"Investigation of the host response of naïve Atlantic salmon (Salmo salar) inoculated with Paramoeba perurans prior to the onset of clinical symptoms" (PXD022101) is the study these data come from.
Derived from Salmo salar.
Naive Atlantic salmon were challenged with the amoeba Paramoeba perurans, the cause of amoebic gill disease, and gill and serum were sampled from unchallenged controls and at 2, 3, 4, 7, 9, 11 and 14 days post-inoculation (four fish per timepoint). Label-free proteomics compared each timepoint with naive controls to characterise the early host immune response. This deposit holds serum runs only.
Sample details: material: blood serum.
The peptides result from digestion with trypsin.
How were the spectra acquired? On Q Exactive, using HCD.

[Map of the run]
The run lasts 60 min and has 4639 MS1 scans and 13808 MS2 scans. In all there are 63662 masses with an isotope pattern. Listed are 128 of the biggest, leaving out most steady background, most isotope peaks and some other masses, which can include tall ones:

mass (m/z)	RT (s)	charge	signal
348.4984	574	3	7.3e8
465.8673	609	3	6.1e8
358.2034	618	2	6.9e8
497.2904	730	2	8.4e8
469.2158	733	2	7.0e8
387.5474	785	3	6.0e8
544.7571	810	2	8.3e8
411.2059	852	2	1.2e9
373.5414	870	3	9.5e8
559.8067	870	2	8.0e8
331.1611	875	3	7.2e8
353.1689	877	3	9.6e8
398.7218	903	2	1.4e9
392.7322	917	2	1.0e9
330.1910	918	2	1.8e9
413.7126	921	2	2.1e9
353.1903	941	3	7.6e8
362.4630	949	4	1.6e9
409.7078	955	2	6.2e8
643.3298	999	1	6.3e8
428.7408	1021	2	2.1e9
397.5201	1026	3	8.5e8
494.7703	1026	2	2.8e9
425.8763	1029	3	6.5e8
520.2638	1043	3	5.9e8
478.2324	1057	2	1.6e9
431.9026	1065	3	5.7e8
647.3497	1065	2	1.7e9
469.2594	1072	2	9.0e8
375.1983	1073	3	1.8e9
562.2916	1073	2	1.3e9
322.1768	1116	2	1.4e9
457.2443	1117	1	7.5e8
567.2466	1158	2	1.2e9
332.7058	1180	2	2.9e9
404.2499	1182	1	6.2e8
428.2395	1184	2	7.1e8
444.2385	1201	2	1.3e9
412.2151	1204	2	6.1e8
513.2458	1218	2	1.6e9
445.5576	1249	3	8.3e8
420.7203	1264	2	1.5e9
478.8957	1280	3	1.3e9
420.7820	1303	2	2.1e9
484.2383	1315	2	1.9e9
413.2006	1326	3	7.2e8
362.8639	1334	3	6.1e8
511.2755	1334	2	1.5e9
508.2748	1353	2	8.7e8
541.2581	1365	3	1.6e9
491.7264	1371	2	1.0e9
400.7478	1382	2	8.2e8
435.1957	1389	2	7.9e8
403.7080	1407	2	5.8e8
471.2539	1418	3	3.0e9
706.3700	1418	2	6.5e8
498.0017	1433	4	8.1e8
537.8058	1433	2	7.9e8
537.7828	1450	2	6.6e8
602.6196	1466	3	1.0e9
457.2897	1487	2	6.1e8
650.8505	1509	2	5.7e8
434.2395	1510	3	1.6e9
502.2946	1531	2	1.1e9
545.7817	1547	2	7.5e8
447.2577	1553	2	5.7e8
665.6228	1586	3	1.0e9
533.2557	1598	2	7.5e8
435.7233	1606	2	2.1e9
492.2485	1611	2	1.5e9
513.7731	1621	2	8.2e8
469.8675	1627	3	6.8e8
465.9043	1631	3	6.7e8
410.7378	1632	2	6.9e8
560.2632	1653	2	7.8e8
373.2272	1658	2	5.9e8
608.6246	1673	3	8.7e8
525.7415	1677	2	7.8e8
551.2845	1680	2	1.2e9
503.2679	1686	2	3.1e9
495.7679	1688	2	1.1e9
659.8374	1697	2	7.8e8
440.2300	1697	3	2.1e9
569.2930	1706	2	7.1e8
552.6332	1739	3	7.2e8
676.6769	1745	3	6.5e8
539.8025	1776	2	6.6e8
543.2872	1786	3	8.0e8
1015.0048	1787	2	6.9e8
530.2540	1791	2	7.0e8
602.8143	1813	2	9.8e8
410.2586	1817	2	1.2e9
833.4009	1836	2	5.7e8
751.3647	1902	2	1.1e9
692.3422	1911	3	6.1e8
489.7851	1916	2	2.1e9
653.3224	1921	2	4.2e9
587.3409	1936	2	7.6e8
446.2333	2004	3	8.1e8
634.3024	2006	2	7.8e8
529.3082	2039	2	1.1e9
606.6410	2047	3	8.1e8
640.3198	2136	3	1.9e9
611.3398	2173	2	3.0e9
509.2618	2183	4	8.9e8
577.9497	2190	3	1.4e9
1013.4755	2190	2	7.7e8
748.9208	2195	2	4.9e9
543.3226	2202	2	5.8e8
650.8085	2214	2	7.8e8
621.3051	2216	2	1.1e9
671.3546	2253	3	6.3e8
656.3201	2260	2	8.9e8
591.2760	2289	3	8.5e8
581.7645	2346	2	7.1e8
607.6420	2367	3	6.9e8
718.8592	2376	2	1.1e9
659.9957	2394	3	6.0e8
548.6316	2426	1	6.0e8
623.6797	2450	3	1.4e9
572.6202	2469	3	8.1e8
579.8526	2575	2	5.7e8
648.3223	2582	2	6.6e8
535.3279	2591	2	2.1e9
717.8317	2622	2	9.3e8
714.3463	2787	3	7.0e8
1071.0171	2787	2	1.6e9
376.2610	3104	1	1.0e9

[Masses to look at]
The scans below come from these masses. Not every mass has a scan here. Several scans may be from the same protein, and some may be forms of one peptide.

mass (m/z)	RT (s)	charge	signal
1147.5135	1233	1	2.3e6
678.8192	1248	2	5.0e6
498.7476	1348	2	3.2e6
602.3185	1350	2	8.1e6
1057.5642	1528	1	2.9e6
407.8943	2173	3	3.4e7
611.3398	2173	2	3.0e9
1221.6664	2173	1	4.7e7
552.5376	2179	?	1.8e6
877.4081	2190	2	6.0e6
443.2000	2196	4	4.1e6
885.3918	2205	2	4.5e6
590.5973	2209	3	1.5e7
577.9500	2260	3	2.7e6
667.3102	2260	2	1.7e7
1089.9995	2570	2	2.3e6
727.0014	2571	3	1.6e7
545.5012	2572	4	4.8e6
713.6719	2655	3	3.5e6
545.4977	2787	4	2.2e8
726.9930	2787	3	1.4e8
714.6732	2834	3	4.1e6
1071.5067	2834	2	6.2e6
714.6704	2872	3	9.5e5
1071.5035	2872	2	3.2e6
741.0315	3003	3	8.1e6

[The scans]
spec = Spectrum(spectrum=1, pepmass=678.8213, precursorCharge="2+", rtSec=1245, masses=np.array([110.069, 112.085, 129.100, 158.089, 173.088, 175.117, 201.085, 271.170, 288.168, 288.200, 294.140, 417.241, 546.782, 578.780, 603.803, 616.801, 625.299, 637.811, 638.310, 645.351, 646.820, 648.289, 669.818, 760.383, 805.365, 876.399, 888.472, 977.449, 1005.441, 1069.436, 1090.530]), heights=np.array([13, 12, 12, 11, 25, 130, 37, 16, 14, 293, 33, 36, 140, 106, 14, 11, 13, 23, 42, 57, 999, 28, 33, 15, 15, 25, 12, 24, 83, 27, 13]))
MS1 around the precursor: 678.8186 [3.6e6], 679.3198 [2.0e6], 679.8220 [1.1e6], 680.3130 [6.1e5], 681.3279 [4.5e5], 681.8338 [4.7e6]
Explained peaks: none made
Interpretation: no reliable match

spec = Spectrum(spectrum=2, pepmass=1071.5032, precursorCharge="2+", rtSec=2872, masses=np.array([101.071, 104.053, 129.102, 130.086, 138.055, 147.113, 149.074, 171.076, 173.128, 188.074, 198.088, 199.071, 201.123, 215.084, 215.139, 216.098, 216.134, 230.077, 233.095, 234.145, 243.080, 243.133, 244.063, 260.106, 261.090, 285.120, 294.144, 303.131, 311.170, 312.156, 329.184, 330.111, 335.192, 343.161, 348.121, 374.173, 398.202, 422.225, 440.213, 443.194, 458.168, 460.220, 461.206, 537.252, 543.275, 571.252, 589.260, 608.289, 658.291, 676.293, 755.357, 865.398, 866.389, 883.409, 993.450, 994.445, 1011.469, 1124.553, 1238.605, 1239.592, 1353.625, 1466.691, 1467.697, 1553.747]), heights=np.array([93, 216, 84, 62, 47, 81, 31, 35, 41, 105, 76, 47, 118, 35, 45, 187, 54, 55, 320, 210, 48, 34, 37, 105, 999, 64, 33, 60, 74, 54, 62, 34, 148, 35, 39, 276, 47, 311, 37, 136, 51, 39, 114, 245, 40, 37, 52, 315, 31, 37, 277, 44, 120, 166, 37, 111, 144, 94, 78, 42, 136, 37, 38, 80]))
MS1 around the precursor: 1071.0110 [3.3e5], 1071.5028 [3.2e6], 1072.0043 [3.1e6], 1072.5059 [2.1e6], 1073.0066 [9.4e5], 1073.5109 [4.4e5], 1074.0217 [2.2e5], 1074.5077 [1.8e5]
Explained peaks: y1 +K at 147.113, y2 +S at 234.145, y3 +T at 335.192, y4 +S at 422.225, y5 +D at 537.252, y6 +A at 608.289, y7 +F at 755.357, y8 +Q at 883.409, y9 +Q at 1011.469, y10 +L at 1124.553, y11 +N at 1238.605, y12 +D at 1353.625, y13 +L at 1466.691, y14 +S at 1553.747, b2 +MQ[+0.9840] at 261.090, b3 +L at 374.173, b4 +S at 461.206, b5 +Q at 589.260, b6 +S at 676.293, y1-H2O at 129.102, y1-NH3 at 130.086, y2-H2O at 216.134, y8-H2O at 865.398, y8-NH3 at 866.389, y9-H2O at 993.450, y9-NH3 at 994.445, b2-H2O at 243.080, b2-NH3 at 244.063, b4-H2O at 443.194, b5-H2O at 571.252, b6-H2O at 658.291, a2 at 233.095, internal LS-CO at 173.128, internal SQ-H2O at 198.088, internal LS at 201.123, internal Q[+0.9840]L-CO at 215.139, internal SQ at 216.098, internal DN at 230.077, internal Q[+0.9840]L at 243.133, internal SQS-H2O at 285.120, internal SQS at 303.131, internal LSQ-H2O at 311.170, internal LSQ at 329.184, internal LDN at 343.161, imm Q at 101.071, imm M at 104.053, y13 13C at 1467.697
Interpretation: MQ[+0.9840]LSQSLDNLQQFADSTSK 95%
Protein: Apolipoprotein A-I isoform X1 (LOC100136573, A0A1S3NQ06)

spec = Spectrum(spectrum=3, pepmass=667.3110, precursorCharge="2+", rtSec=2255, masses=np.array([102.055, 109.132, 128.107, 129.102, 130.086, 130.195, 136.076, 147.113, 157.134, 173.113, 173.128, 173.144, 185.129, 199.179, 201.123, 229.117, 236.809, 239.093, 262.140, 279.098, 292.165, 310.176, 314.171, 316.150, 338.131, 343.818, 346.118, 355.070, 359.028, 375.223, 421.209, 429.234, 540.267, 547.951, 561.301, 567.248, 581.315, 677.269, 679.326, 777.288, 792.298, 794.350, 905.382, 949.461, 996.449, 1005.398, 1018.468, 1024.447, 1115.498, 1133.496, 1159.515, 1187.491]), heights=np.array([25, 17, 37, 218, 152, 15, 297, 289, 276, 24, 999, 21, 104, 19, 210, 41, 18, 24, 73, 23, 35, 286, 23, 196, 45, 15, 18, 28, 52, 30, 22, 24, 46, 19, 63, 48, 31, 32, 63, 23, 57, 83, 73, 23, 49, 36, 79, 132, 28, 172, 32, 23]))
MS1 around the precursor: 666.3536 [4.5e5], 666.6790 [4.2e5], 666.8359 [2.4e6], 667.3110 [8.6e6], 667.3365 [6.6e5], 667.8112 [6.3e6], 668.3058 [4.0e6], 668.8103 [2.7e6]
Explained peaks: y1 +K at 147.113, y2 +Y at 310.176, y4 +TE at 540.267, y5 +D[+21.9819] at 677.269, y6 +D at 792.298, y7 +L at 905.382, y8 +L at 1018.468, y9 +D at 1133.496, y9++ at 567.248, b2 +SI at 201.123, b3 +D at 316.150, b4 +L at 429.234, b7 +LDD[+21.9819] at 794.350, b9 +TE at 1024.447, b10 +Y at 1187.491, y1-H2O at 129.102, y1-NH3 at 130.086, y2-H2O at 292.165, y3-H2O at 421.209, y9-H2O at 1115.498, a2 at 173.128, a9 at 996.449, a10 at 1159.515, internal ID at 229.117, imm E at 102.055, imm Y at 136.076
Interpretation: SIDLLDDTEYK + a sodium ion in place of a proton (+21.982 Da) (site open) 90%
Protein: Apolipoprotein A-I isoform X1 (LOC100136573, A0A1S3NQ06)

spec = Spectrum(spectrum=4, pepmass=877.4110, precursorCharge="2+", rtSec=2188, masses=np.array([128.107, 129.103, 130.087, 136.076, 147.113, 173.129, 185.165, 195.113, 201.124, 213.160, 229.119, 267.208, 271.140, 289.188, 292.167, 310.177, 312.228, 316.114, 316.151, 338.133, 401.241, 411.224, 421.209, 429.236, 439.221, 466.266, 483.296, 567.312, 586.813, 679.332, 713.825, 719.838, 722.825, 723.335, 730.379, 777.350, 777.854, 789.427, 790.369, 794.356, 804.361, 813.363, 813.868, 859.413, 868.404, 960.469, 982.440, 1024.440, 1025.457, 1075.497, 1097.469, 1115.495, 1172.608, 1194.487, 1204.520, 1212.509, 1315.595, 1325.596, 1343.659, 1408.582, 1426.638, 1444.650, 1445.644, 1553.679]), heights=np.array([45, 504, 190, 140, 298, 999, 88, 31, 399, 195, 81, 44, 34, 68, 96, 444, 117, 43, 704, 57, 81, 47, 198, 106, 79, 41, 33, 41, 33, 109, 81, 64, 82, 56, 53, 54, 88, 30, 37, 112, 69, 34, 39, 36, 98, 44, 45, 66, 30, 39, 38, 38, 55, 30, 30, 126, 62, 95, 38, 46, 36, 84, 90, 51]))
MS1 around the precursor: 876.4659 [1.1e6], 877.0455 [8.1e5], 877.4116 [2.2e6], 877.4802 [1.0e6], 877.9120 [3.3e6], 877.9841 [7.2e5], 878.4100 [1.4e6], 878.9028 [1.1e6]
Against scan 3, this peptide measures about 420.20 Da heavier. Shared peaks include that scan's b2, b3, b4, b7, b9, y1 and y2. Shifted by that mass, divided by the ion's charge: that scan's y4 to 960.469 (y7 here), y6 to 1212.509 (y9 here), y7 to 1325.596 (y10 here), y9++ to 777.350 (y12++ here).
Explained peaks: y1 +K at 147.113, y2 +Y at 310.177, y3 +E at 439.221, y4 +K at 567.312, y5 +Y at 730.379, y6 +E at 859.413, y7 +T at 960.469, y8 +D at 1075.497, y9 +D[+21.9819] at 1212.509, y10 +L at 1325.596, y11++ +L at 719.838, y12++ +D at 777.350, b2 +SI at 201.124, b3 +D at 316.151, b4 +L at 429.236, b6 +LD[+21.9819] at 679.332, b7 +D at 794.356, b9 +TE at 1024.440, b11 +YK at 1315.595, b12 +E at 1444.650, b12++ at 722.825, b13++ +Y at 804.361, y1-H2O at 129.103, y1-NH3 at 130.087, y2-H2O at 292.167, y3-H2O at 421.209, y9-H2O at 1194.487, b4-H2O at 411.224, b12-H2O at 1426.638, b12-H2O++ at 713.825, a2 at 173.129, a4 at 401.241, precursor-H2O++ at 868.404, internal ID at 229.119, imm Y at 136.076, y12++ 13C at 777.854, b12 13C at 1445.644
Interpretation: SIDLLDDTEYKEYK with a sodium ion in place of a proton (+21.982 Da); the site is not settled 90%
Protein: Apolipoprotein A-I isoform X1 (LOC100136573, A0A1S3NQ06)

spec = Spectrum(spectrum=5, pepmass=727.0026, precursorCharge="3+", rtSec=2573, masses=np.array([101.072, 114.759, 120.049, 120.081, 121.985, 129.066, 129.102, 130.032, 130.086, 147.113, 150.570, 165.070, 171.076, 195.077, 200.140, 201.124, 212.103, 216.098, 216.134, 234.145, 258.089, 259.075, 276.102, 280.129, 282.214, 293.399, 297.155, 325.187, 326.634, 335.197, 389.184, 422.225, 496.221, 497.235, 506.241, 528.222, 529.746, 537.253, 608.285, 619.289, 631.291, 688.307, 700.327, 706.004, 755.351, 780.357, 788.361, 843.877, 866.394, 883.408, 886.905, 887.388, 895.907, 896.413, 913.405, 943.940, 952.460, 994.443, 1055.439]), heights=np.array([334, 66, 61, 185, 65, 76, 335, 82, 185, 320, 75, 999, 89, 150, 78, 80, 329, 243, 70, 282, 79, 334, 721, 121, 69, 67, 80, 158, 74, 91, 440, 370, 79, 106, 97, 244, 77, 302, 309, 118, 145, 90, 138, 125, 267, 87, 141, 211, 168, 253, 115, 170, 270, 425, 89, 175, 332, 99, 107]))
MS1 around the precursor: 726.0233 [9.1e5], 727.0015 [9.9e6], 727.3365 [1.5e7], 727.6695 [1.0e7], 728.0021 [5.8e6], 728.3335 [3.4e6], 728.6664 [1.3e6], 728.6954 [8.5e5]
Relative to scan 2, the neutral mass is about 36.99 Da heavier. Shared peaks include that scan's y1, y2, y3, y4, y5, y6, y7 and y8.
Explained peaks: y1 +K at 147.113, y2 +S at 234.145, y3 +T at 335.197, y4 +S at 422.225, y5 +D at 537.253, y6 +A at 608.285, y7 +F at 755.351, y8 +Q at 883.408, y9++ +Q at 506.241, y12++ +D[+21.9819]NL at 688.307, y14++ +SL at 788.361, y16++ +SQ at 895.907, y17++ +L at 952.460, b2 +M[+15.9949]Q at 276.102, b3 +L at 389.184, b9 at 1055.439, y1-H2O at 129.102, y1-NH3 at 130.086, y2-H2O at 216.134, y8-NH3 at 866.394, y9-NH3 at 994.443, y9-H2O++ at 497.235, y15-NH3++ at 843.877, y16-H2O++ at 886.905, y16-NH3++ at 887.388, y17-NH3++ at 943.940, b2-CH4SO at 212.103, b2-H2O at 258.089, b2-NH3 at 259.075, b3-CH4SO at 325.187, a1 at 120.049, internal LS at 201.124, internal SQ at 216.098, imm Q at 101.072, imm F at 120.081, y16++ 13C at 896.413
Interpretation: M[+15.9949]QLSQSLDNLQQFADSTSK with a sodium ion in place of a proton (+21.982 Da) (unlocalised) 90%
Protein: Apolipoprotein A-I isoform X1 (LOC100136573, A0A1S3NQ06)

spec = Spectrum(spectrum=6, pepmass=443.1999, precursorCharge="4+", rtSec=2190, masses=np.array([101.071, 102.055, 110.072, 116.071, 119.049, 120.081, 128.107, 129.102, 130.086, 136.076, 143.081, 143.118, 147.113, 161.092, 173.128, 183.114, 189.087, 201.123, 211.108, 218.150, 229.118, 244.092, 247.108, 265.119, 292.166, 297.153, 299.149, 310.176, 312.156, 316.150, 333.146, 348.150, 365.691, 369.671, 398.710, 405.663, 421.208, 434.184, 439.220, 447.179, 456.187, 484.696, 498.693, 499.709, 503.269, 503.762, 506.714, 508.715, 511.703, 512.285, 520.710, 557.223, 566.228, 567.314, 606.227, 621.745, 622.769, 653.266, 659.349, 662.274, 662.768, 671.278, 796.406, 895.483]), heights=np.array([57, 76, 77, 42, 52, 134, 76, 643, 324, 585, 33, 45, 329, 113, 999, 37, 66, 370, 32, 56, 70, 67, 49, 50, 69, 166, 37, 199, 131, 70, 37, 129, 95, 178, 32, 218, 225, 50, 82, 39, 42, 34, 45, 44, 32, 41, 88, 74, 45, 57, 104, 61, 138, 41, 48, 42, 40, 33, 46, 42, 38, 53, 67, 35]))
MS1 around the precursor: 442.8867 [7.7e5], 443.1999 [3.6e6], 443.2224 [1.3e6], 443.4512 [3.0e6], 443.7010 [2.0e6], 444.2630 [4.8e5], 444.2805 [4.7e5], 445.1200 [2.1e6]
Explained peaks: none made
Interpretation: unknown

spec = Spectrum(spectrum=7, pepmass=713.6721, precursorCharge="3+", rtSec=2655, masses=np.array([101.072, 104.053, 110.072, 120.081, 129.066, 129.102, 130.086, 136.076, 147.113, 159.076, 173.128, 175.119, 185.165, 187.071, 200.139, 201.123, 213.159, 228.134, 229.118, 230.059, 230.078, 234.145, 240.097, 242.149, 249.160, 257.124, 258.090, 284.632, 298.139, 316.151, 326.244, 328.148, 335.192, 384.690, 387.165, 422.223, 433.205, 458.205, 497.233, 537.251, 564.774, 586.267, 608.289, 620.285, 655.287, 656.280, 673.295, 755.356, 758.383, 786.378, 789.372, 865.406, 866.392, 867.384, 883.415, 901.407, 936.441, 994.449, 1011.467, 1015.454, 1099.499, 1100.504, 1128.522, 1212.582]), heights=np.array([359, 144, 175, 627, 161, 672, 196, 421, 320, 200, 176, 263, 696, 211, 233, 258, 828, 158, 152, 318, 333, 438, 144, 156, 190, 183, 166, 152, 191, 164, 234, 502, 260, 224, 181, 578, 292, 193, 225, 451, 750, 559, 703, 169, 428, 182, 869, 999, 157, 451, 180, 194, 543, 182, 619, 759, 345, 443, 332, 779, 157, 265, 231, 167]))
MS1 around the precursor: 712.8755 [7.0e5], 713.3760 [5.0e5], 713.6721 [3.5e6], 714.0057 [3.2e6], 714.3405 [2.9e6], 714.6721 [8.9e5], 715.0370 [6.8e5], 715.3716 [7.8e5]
Explained peaks: y1 +K at 147.113, y2 +S at 234.145, y3 +T at 335.192, y4 +S at 422.223, y5 +D at 537.251, y6 +A at 608.289, y7 +F at 755.356, y8 +Q at 883.415, y9 +Q at 1011.467, b4 at 458.205, b5 +Q at 586.267, b6 +S at 673.295, b7 +L at 786.378, b8 +D at 901.407, b9 +N at 1015.454, b10 +L at 1128.522, y1-H2O at 129.102, y1-NH3 at 130.086, y8-H2O at 865.406, y8-NH3 at 866.392, y8-H2O++ at 433.205, y9-NH3 at 994.449, y9-H2O++ at 497.233, b2-H2O at 258.090, b6-H2O at 655.287, a7 at 758.383, internal AD-CO at 159.076, internal SL-CO at 173.128, internal AD at 187.071, internal NL-CO at 200.139, internal SL at 201.123, internal NL at 228.134, internal LD at 229.118, internal DN at 230.078, internal QL at 242.149, internal QQ at 257.124, internal SLD-H2O at 298.139, internal SLD at 316.151, imm Q at 101.072, imm M at 104.053, imm F at 120.081
Interpretation: M[+15.9949]QLS[-18.0106]QSLDNLQQFADSTSK 45%; or M[+15.9949]QLSQS[-18.0106]LDNLQQFADSTSK 30%; or anything else 25%
Localization is not certain.
Protein: Apolipoprotein A-I isoform X1 (LOC100136573, A0A1S3NQ06), if the peptide is right

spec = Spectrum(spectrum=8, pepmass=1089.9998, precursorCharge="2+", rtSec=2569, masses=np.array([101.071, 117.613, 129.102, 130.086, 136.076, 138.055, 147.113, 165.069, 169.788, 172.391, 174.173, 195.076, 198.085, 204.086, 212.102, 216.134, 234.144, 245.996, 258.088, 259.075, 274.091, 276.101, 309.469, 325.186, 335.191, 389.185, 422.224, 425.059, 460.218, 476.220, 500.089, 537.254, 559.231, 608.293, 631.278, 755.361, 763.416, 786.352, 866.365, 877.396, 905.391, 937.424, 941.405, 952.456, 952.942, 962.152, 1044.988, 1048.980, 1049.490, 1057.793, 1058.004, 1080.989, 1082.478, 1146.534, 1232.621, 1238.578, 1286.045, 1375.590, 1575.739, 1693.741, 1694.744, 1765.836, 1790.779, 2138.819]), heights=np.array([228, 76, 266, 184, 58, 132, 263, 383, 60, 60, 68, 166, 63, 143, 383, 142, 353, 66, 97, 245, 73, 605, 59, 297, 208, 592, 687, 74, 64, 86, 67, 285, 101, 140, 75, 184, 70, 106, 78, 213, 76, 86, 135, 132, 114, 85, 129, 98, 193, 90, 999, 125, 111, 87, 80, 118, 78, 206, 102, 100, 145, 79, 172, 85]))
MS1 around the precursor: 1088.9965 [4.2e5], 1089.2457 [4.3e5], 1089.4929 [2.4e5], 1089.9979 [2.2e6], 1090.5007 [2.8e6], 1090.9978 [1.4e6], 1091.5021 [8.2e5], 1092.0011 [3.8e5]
Same neutral mass as scan 5, in a different charge state and at about the same time. Recurring here: that scan's y1, y2, y3, y4, y5, y6, y7 and y17++.
Explained peaks: y1 +K at 147.113, y2 +S at 234.144, y3 +T at 335.191, y4 +S at 422.224, y5 +D at 537.254, y6 +A at 608.293, y7 +F at 755.361, y11 at 1238.578, y12 +D[+21.9819] at 1375.590, y14 +SL at 1575.739, y17++ +LSQ at 952.456, b2 +M[+15.9949]Q at 276.101, b3 +L at 389.185, b4 +S at 476.220, b8 at 941.405, y1-H2O at 129.102, y1-NH3 at 130.086, y2-H2O at 216.134, b2-CH4SO at 212.102, b2-H2O at 258.088, b2-NH3 at 259.075, b3-CH4SO at 325.186, precursor-CH4SO++ at 1058.004, precursor-H2O++ at 1080.989, imm Q at 101.071
Interpretation: M[+15.9949]QLSQSLDNLQQFADSTSK with a sodium ion in place of a proton (+21.982 Da); the site is not settled 90%
Protein: Apolipoprotein A-I isoform X1 (LOC100136573, A0A1S3NQ06)

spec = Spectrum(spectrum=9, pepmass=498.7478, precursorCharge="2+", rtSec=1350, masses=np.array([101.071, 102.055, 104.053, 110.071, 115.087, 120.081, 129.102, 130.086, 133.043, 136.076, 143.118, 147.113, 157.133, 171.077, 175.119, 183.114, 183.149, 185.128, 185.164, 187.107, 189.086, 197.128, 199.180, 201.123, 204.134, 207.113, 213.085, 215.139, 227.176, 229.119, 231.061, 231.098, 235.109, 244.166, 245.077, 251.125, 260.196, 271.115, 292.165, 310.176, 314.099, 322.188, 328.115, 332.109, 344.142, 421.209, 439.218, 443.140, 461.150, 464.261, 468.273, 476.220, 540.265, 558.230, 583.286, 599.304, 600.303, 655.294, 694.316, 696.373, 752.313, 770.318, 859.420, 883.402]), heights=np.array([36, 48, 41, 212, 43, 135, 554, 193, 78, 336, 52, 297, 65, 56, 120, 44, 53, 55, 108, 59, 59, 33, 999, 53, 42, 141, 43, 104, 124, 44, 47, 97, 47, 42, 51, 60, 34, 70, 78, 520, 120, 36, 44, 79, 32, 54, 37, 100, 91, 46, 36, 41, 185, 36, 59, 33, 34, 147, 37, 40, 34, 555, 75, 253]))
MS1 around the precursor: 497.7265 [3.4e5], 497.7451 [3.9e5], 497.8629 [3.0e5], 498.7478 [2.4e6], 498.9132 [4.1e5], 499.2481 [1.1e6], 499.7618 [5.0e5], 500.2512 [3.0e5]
Compared with scan 3, this peptide measures about 337.13 Da lighter. Recurring here: scan 3's y1, y2 and y4.
Explained peaks: y1 +K at 147.113, y2 +Y at 310.176, y3 +E at 439.218, y4 +T at 540.265, y5 +D at 655.294, y6 +D at 770.318, y7 +L at 883.402, b2 +LL at 227.176, y1-H2O at 129.102, y1-NH3 at 130.086, y2-H2O at 292.165, y3-H2O at 421.209, y6-H2O at 752.313, a2 at 199.180, internal LD-CO at 201.123, internal TE-H2O at 213.085, internal LD at 229.119, internal DD at 231.061, internal TE at 231.098, internal DDT-H2O at 314.099, internal DDT at 332.109, internal LDD at 344.142, internal DDTE at 461.150, imm E at 102.055, imm Y at 136.076
Interpretation: LLDDTEYK 99%
Protein: Apolipoprotein A-I isoform X1 (LOC100136573, A0A1S3NQ06)

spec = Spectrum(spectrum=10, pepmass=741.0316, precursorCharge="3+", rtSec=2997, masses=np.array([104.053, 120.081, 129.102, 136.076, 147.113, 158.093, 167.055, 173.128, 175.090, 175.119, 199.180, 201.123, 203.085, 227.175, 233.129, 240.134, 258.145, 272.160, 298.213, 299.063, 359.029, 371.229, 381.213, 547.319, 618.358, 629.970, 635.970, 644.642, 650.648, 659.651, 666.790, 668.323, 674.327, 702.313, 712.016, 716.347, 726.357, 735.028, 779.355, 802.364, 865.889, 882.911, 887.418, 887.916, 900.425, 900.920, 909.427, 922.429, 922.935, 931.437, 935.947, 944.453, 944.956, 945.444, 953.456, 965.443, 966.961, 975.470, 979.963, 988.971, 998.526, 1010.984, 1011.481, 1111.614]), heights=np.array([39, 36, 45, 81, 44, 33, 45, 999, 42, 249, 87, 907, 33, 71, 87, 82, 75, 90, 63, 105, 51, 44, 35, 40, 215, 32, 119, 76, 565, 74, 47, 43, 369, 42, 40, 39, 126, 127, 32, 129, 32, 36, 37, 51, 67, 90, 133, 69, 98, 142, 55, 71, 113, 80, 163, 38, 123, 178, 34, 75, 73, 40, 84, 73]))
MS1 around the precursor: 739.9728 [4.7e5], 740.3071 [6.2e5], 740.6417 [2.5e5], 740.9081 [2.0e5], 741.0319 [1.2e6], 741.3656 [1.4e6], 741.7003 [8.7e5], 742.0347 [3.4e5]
Explained peaks: none made
Interpretation: none found

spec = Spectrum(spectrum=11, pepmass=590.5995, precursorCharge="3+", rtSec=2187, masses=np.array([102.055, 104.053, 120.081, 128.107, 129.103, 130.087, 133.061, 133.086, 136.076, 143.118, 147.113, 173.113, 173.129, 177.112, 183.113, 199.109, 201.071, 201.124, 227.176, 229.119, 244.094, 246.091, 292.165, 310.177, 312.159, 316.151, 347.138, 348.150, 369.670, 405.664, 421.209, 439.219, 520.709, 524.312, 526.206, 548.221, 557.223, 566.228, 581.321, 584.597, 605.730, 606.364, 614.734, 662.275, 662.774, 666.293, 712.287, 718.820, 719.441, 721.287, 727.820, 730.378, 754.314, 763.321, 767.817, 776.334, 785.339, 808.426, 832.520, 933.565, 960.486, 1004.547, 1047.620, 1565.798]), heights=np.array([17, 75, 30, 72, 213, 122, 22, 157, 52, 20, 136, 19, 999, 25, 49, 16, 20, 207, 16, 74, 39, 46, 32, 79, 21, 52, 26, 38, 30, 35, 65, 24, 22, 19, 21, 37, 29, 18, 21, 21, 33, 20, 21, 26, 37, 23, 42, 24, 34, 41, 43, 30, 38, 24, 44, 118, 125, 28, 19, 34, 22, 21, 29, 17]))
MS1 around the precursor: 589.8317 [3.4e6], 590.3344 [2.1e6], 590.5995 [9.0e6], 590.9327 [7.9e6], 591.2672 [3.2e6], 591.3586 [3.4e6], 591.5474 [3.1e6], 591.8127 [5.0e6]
Relative to scan 4, the neutral mass is about 15.97 Da heavier. Shared peaks include scan 4's b2, b3, y1, y2, y3 and y5. Moved by the same mass, divided by the ion's charge: that scan's y11++ to 727.820, y12++ to 785.339.
Explained peaks: y1 +K at 147.113, y2 +Y at 310.177, y3 +E at 439.219, y5 +YK at 730.378, y8++ +D[+37.9559]TE at 557.223, y9++ +D at 614.734, y11++ +LL at 727.820, y12++ +D at 785.339, b2 +SI at 201.124, b3 +D at 316.151, b11++ at 666.293, y1-H2O at 129.103, y1-NH3 at 130.087, y2-H2O at 292.165, y3-H2O at 421.209, y8-H2O++ at 548.221, y9-H2O++ at 605.730, y10-H2O++ at 662.275, y10-NH3++ at 662.774, y11-H2O++ at 718.820, y12-H2O++ at 776.334, b2-H2O at 183.113, b5-H2O at 524.312, a2 at 173.129, precursor-H2O+++ at 584.597, internal LL at 227.176, internal ID at 229.119, imm E at 102.055, imm Y at 136.076
Interpretation: SIDLLDDTEYKEYK, carrying a potassium ion in place of a proton (+37.956 Da) at an undetermined site 90%
Protein: Apolipoprotein A-I isoform X1 (LOC100136573, A0A1S3NQ06)

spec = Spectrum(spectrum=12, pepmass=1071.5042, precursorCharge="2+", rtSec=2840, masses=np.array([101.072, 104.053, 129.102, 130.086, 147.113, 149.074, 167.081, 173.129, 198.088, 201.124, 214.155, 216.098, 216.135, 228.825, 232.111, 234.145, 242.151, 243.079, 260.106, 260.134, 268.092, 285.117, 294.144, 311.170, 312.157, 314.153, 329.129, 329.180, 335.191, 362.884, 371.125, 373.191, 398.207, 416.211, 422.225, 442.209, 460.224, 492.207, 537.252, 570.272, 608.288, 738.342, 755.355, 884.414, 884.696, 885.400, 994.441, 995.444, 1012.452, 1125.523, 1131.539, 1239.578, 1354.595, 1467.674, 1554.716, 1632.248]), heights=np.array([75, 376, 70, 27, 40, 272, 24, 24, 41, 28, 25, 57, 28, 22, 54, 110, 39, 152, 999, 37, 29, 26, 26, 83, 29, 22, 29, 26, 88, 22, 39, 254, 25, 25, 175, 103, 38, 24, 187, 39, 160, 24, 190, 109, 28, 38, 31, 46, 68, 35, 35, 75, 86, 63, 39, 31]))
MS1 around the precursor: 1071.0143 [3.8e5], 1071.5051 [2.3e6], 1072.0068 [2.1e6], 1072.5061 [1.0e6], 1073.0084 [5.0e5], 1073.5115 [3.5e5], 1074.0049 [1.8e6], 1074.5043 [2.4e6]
The same precursor as scan 2. A modification may sit on another residue here, which would move the fragments between the two sites. Recurring here: that scan's y1, y2, y3, y4, y5, y6 and y7.
Explained peaks: y1 +K at 147.113, y2 +S at 234.145, y3 +T at 335.191, y4 +S at 422.225, y5 +D at 537.252, y6 +A at 608.288, y7 +F at 755.355, y8 +Q[+0.9840] at 884.414, y9 +Q at 1012.452, y10 +L at 1125.523, y11 +N at 1239.578, y12 +D at 1354.595, y13 +L at 1467.674, y14 +S at 1554.716, y16++ +SQ at 885.400, b2 +MQ at 260.106, b3 +L at 373.191, b4 +S at 460.224, y1-H2O at 129.102, y1-NH3 at 130.086, y2-H2O at 216.135, y7-NH3 at 738.342, y9-H2O at 994.441, y9-NH3 at 995.444, b2-NH3 at 243.079, b4-H2O at 442.209, b5-H2O at 570.272, a2 at 232.111, internal LS-CO at 173.129, internal SQ-H2O at 198.088, internal LS at 201.124, internal QL-CO at 214.155, internal SQ at 216.098, internal QL at 242.151, internal QLS-H2O at 311.170, internal QLS at 329.180, internal LSQS at 416.211, imm Q at 101.072, imm M at 104.053
Interpretation: MQLSQSLDNLQQ[+0.9840]FADSTSK 95%
Protein: Apolipoprotein A-I isoform X1 (LOC100136573, A0A1S3NQ06)

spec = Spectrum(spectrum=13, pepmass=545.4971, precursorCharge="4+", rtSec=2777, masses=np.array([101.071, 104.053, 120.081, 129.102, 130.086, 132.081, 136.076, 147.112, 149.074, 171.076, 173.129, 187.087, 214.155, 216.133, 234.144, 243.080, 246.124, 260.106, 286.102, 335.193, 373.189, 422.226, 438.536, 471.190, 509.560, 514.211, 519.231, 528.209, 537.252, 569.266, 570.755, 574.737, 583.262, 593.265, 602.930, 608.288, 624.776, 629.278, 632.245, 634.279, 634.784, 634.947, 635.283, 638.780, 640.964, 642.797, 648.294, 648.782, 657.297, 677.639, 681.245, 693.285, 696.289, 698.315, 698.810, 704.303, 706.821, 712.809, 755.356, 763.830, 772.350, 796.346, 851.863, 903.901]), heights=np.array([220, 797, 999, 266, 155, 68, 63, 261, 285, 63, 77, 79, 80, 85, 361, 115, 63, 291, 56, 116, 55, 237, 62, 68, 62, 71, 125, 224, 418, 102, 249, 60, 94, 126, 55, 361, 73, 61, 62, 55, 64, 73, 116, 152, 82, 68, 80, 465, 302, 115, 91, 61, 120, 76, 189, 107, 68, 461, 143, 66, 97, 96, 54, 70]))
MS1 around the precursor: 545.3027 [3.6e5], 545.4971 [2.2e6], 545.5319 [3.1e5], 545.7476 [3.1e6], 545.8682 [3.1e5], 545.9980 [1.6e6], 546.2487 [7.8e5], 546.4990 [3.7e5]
Against scan 12, the neutral mass is about 36.97 Da heavier. Recurring here: scan 12's b3, y1, y2, y3, y4, y5, y6 and y7. Shifted by that mass, divided by the ion's charge: that scan's y16++ to 903.901.
Explained peaks: y1 +K at 147.112, y2 +S at 234.144, y3 +T at 335.193, y4 +S at 422.226, y5 +D at 537.252, y6 +A at 608.288, y7 +F at 755.356, y12++ at 696.289, y14++ +SL at 796.346, y16++ +SQ at 903.901, b2 +MQ at 260.106, b3 +L at 373.189, y1-H2O at 129.102, y1-NH3 at 130.086, y2-H2O at 216.133, y15-NH3++ at 851.863, b2-NH3 at 243.080, b6-H2O at 657.297, imm Q at 101.071, imm M at 104.053, imm F at 120.081
Interpretation: MQLSQSLDNLQQFADSTSK with a calcium ion in place of two protons (+37.947 Da) (unlocalised) 90%
Protein: Apolipoprotein A-I isoform X1 (LOC100136573, A0A1S3NQ06)

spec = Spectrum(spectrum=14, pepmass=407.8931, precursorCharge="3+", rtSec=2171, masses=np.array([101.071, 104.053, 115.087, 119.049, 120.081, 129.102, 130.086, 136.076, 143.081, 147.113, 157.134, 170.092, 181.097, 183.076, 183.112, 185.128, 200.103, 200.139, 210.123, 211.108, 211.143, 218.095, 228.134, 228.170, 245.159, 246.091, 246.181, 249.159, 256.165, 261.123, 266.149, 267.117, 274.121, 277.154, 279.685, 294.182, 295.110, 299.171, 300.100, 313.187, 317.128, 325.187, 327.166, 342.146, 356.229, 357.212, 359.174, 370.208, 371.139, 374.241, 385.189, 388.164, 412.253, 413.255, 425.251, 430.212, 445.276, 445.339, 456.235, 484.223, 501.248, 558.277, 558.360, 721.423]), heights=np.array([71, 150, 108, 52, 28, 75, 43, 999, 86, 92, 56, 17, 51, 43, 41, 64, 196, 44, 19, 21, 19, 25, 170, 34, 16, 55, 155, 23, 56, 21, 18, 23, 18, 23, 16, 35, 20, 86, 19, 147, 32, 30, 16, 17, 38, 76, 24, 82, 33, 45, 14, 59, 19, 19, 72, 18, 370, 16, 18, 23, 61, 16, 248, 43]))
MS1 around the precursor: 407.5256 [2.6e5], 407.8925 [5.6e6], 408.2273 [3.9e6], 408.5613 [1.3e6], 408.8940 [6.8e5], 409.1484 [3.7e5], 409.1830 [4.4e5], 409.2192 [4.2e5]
Explained peaks: y1 +K at 147.113, y2 +V at 246.181, y3 +Q at 374.241, y4 +A at 445.276, y5 +I at 558.360, y5++ at 279.685, y6 +Y at 721.423, b2 +AA at 143.081, b3 +L at 256.165, b4 +N at 370.208, b5 +M at 501.248, y1-H2O at 129.102, y1-NH3 at 130.086, y3-H2O at 356.229, y3-NH3 at 357.212, b5-NH3 at 484.223, a2 at 115.087, a3 at 228.170, internal AL-CO at 157.134, internal AL at 185.128, internal AQ at 200.103, internal LN-CO at 200.139, internal NM-CO at 218.095, internal LN at 228.134, internal NM at 246.091, internal YI-CO at 249.159, internal MY-CO at 267.117, internal YI at 277.154, internal MY at 295.110, internal ALN at 299.171, internal IAQ at 313.187, internal LNM at 359.174, internal IAQV at 412.253, internal ALNM at 430.212, imm Q at 101.071, imm M at 104.053, imm Y at 136.076
Interpretation: AALNMYIAQVK 99%
Protein: Apolipoprotein A-I isoform X1 (LOC100136573, A0A1S3NQ06)

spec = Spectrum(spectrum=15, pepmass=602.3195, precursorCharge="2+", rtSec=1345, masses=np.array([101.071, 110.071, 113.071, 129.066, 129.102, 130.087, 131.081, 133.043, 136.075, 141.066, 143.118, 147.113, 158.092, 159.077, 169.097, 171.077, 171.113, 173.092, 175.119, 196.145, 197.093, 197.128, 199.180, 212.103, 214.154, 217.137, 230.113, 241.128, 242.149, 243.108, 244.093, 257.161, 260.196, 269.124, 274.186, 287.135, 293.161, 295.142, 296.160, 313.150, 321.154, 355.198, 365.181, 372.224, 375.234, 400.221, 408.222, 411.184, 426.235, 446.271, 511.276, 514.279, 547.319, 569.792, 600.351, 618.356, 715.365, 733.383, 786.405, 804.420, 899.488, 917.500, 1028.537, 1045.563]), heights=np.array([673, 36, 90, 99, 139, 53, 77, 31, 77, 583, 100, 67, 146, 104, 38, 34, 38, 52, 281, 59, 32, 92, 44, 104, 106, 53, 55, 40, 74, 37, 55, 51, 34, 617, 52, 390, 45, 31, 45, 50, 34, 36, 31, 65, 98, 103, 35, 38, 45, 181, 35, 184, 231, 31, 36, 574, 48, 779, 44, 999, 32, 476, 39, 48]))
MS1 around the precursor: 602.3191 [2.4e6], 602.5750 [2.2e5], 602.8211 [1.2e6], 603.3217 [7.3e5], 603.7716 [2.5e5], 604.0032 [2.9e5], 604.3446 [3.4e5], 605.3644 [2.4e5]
Explained peaks: y1 +R at 175.119, y2 +V at 274.186, y3 +T at 375.234, y4 +A at 446.271, y5 +T at 547.319, y6 +A at 618.356, y7 +D at 733.383, y8 +A at 804.420, y9 +L at 917.500, y10 +Q at 1045.563, b2 +GT at 159.077, b3 +Q at 287.135, b4 +L at 400.221, y1-NH3 at 158.092, y2-NH3 at 257.161, y6-H2O at 600.351, y8-H2O at 786.405, y9-H2O at 899.488, y10-NH3 at 1028.537, y10-H2O++ at 514.279, b2-H2O at 141.066, b3-H2O at 269.124, a2 at 131.081, a4 at 372.224, internal AT at 173.092, internal TQ-H2O at 212.103, internal QL-CO at 214.154, internal TQ at 230.113, internal QL at 242.149, imm Q at 101.071
Interpretation: GTQLADATATVR 99%
Protein: Apolipoprotein A-I isoform X1 (LOC100136573, A0A1S3NQ06)

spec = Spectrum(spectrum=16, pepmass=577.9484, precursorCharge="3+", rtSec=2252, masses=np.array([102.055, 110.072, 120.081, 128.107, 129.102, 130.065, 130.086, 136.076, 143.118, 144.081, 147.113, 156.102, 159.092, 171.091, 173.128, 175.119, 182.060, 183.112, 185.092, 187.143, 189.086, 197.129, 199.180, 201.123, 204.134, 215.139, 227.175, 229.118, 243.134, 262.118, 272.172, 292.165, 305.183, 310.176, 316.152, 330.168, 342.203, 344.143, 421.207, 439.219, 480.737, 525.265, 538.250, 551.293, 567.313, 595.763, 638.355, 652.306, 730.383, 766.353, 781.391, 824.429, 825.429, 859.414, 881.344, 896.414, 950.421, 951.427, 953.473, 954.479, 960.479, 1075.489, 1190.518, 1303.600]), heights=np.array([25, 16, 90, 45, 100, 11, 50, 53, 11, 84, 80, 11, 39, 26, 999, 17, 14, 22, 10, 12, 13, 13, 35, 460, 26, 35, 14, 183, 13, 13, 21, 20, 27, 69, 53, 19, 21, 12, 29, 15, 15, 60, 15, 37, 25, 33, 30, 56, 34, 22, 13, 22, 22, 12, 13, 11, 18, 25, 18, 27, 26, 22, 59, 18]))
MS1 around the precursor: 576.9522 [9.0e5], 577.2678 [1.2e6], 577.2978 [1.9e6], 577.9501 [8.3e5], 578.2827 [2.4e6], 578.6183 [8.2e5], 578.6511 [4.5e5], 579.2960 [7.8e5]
Relative to scan 4, this peptide measures about 21.98 Da lighter. Shared peaks include that scan's b3, y1, y2, y3, y4, y5, y6 and y8. Shifted by that mass, divided by the ion's charge: that scan's y9 to 1190.518, y10 to 1303.600, y12++ to 766.353.
Explained peaks: y1 +K at 147.113, y2 +Y at 310.176, y3 +E at 439.219, y4 +K at 567.313, y5 +Y at 730.383, y6 +E at 859.414, y7++ +T at 480.737, y8 +D at 1075.489, y8++ at 538.250, y9 +D at 1190.518, y9++ at 595.763, y10 +L at 1303.600, y10++ at 652.306, y12++ +DL at 766.353, b2 +SI at 201.123, b3 +D at 316.152, y1-H2O at 129.102, y1-NH3 at 130.086, y2-H2O at 292.165, y3-H2O at 421.207, b2-H2O at 183.112, a2 at 173.128, internal LL-CO at 199.180, internal LL at 227.175, internal ID at 229.118, internal IDL at 342.203, internal LDD at 344.143, imm E at 102.055, imm Y at 136.076
Interpretation: SIDLLDDTEYKEYK 99%
Protein: Apolipoprotein A-I isoform X1 (LOC100136573, A0A1S3NQ06)

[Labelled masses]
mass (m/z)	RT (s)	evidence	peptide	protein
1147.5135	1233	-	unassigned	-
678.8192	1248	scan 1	unassigned	-
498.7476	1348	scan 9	LLDDTEYK	Apolipoprotein A-I isoform X1 (A0A1S3NQ06)
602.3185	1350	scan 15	GTQLADATATVR	Apolipoprotein A-I isoform X1 (A0A1S3NQ06)
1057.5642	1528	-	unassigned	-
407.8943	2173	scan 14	AALNMYIAQVK	Apolipoprotein A-I isoform X1 (A0A1S3NQ06)
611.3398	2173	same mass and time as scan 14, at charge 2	AALNMYIAQVK	Apolipoprotein A-I isoform X1 (A0A1S3NQ06)
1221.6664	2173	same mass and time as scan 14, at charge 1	AALNMYIAQVK	Apolipoprotein A-I isoform X1 (A0A1S3NQ06)
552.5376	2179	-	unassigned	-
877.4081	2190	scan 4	SIDLLDDTEYKEYK plus a sodium ion in place of a proton (+21.982 Da), site not determined	Apolipoprotein A-I isoform X1 (A0A1S3NQ06)
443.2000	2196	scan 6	unassigned	-
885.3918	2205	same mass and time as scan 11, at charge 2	SIDLLDDTEYKEYK, carrying a potassium ion in place of a proton (+37.956 Da) at an undetermined site	Apolipoprotein A-I isoform X1 (A0A1S3NQ06)
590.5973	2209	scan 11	SIDLLDDTEYKEYK, carrying a potassium ion in place of a proton (+37.956 Da) at an undetermined site	Apolipoprotein A-I isoform X1 (A0A1S3NQ06)
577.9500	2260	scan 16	SIDLLDDTEYKEYK	Apolipoprotein A-I isoform X1 (A0A1S3NQ06)
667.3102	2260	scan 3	SIDLLDDTEYK with a sodium ion in place of a proton (+21.982 Da) (unlocalised)	Apolipoprotein A-I isoform X1 (A0A1S3NQ06)
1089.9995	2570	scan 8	M[+15.9949]QLSQSLDNLQQFADSTSK + a sodium ion in place of a proton (+21.982 Da) (site open)	Apolipoprotein A-I isoform X1 (A0A1S3NQ06)
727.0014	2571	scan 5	M[+15.9949]QLSQSLDNLQQFADSTSK with a sodium ion in place of a proton (+21.982 Da); the site is not settled	Apolipoprotein A-I isoform X1 (A0A1S3NQ06)
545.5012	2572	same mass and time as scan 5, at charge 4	M[+15.9949]QLSQSLDNLQQFADSTSK and a sodium ion in place of a proton (+21.982 Da), position not fixed by the fragments	Apolipoprotein A-I isoform X1 (A0A1S3NQ06)
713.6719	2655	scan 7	M[+15.9949]QLS[-18.0106]QSLDNLQQFADSTSK (only a guess)	Apolipoprotein A-I isoform X1 (A0A1S3NQ06), if the peptide is right
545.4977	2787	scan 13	MQLSQSLDNLQQFADSTSK with a calcium ion in place of two protons (+37.947 Da); the site is not settled	Apolipoprotein A-I isoform X1 (A0A1S3NQ06)
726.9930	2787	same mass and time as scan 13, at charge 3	MQLSQSLDNLQQFADSTSK + a calcium ion in place of two protons (+37.947 Da) (site open)	Apolipoprotein A-I isoform X1 (A0A1S3NQ06)
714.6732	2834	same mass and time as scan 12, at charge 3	MQLSQSLDNLQQ[+0.9840]FADSTSK	Apolipoprotein A-I isoform X1 (A0A1S3NQ06)
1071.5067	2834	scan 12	MQLSQSLDNLQQ[+0.9840]FADSTSK	Apolipoprotein A-I isoform X1 (A0A1S3NQ06)
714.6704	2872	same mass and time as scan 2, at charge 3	MQ[+0.9840]LSQSLDNLQQFADSTSK	Apolipoprotein A-I isoform X1 (A0A1S3NQ06)
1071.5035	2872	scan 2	MQ[+0.9840]LSQSLDNLQQFADSTSK	Apolipoprotein A-I isoform X1 (A0A1S3NQ06)
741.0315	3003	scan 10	unassigned	-

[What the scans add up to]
- Scans 2, 3, 4, 5, 8, 9, 11, 12, 13, 14, 15 and 16: 6 peptides of Apolipoprotein A-I isoform X1 (LOC100136573, A0A1S3NQ06). These scans cover residues 34-44, 50-82 and 92-103 of its 262 residues. Scan 7 may belong here too.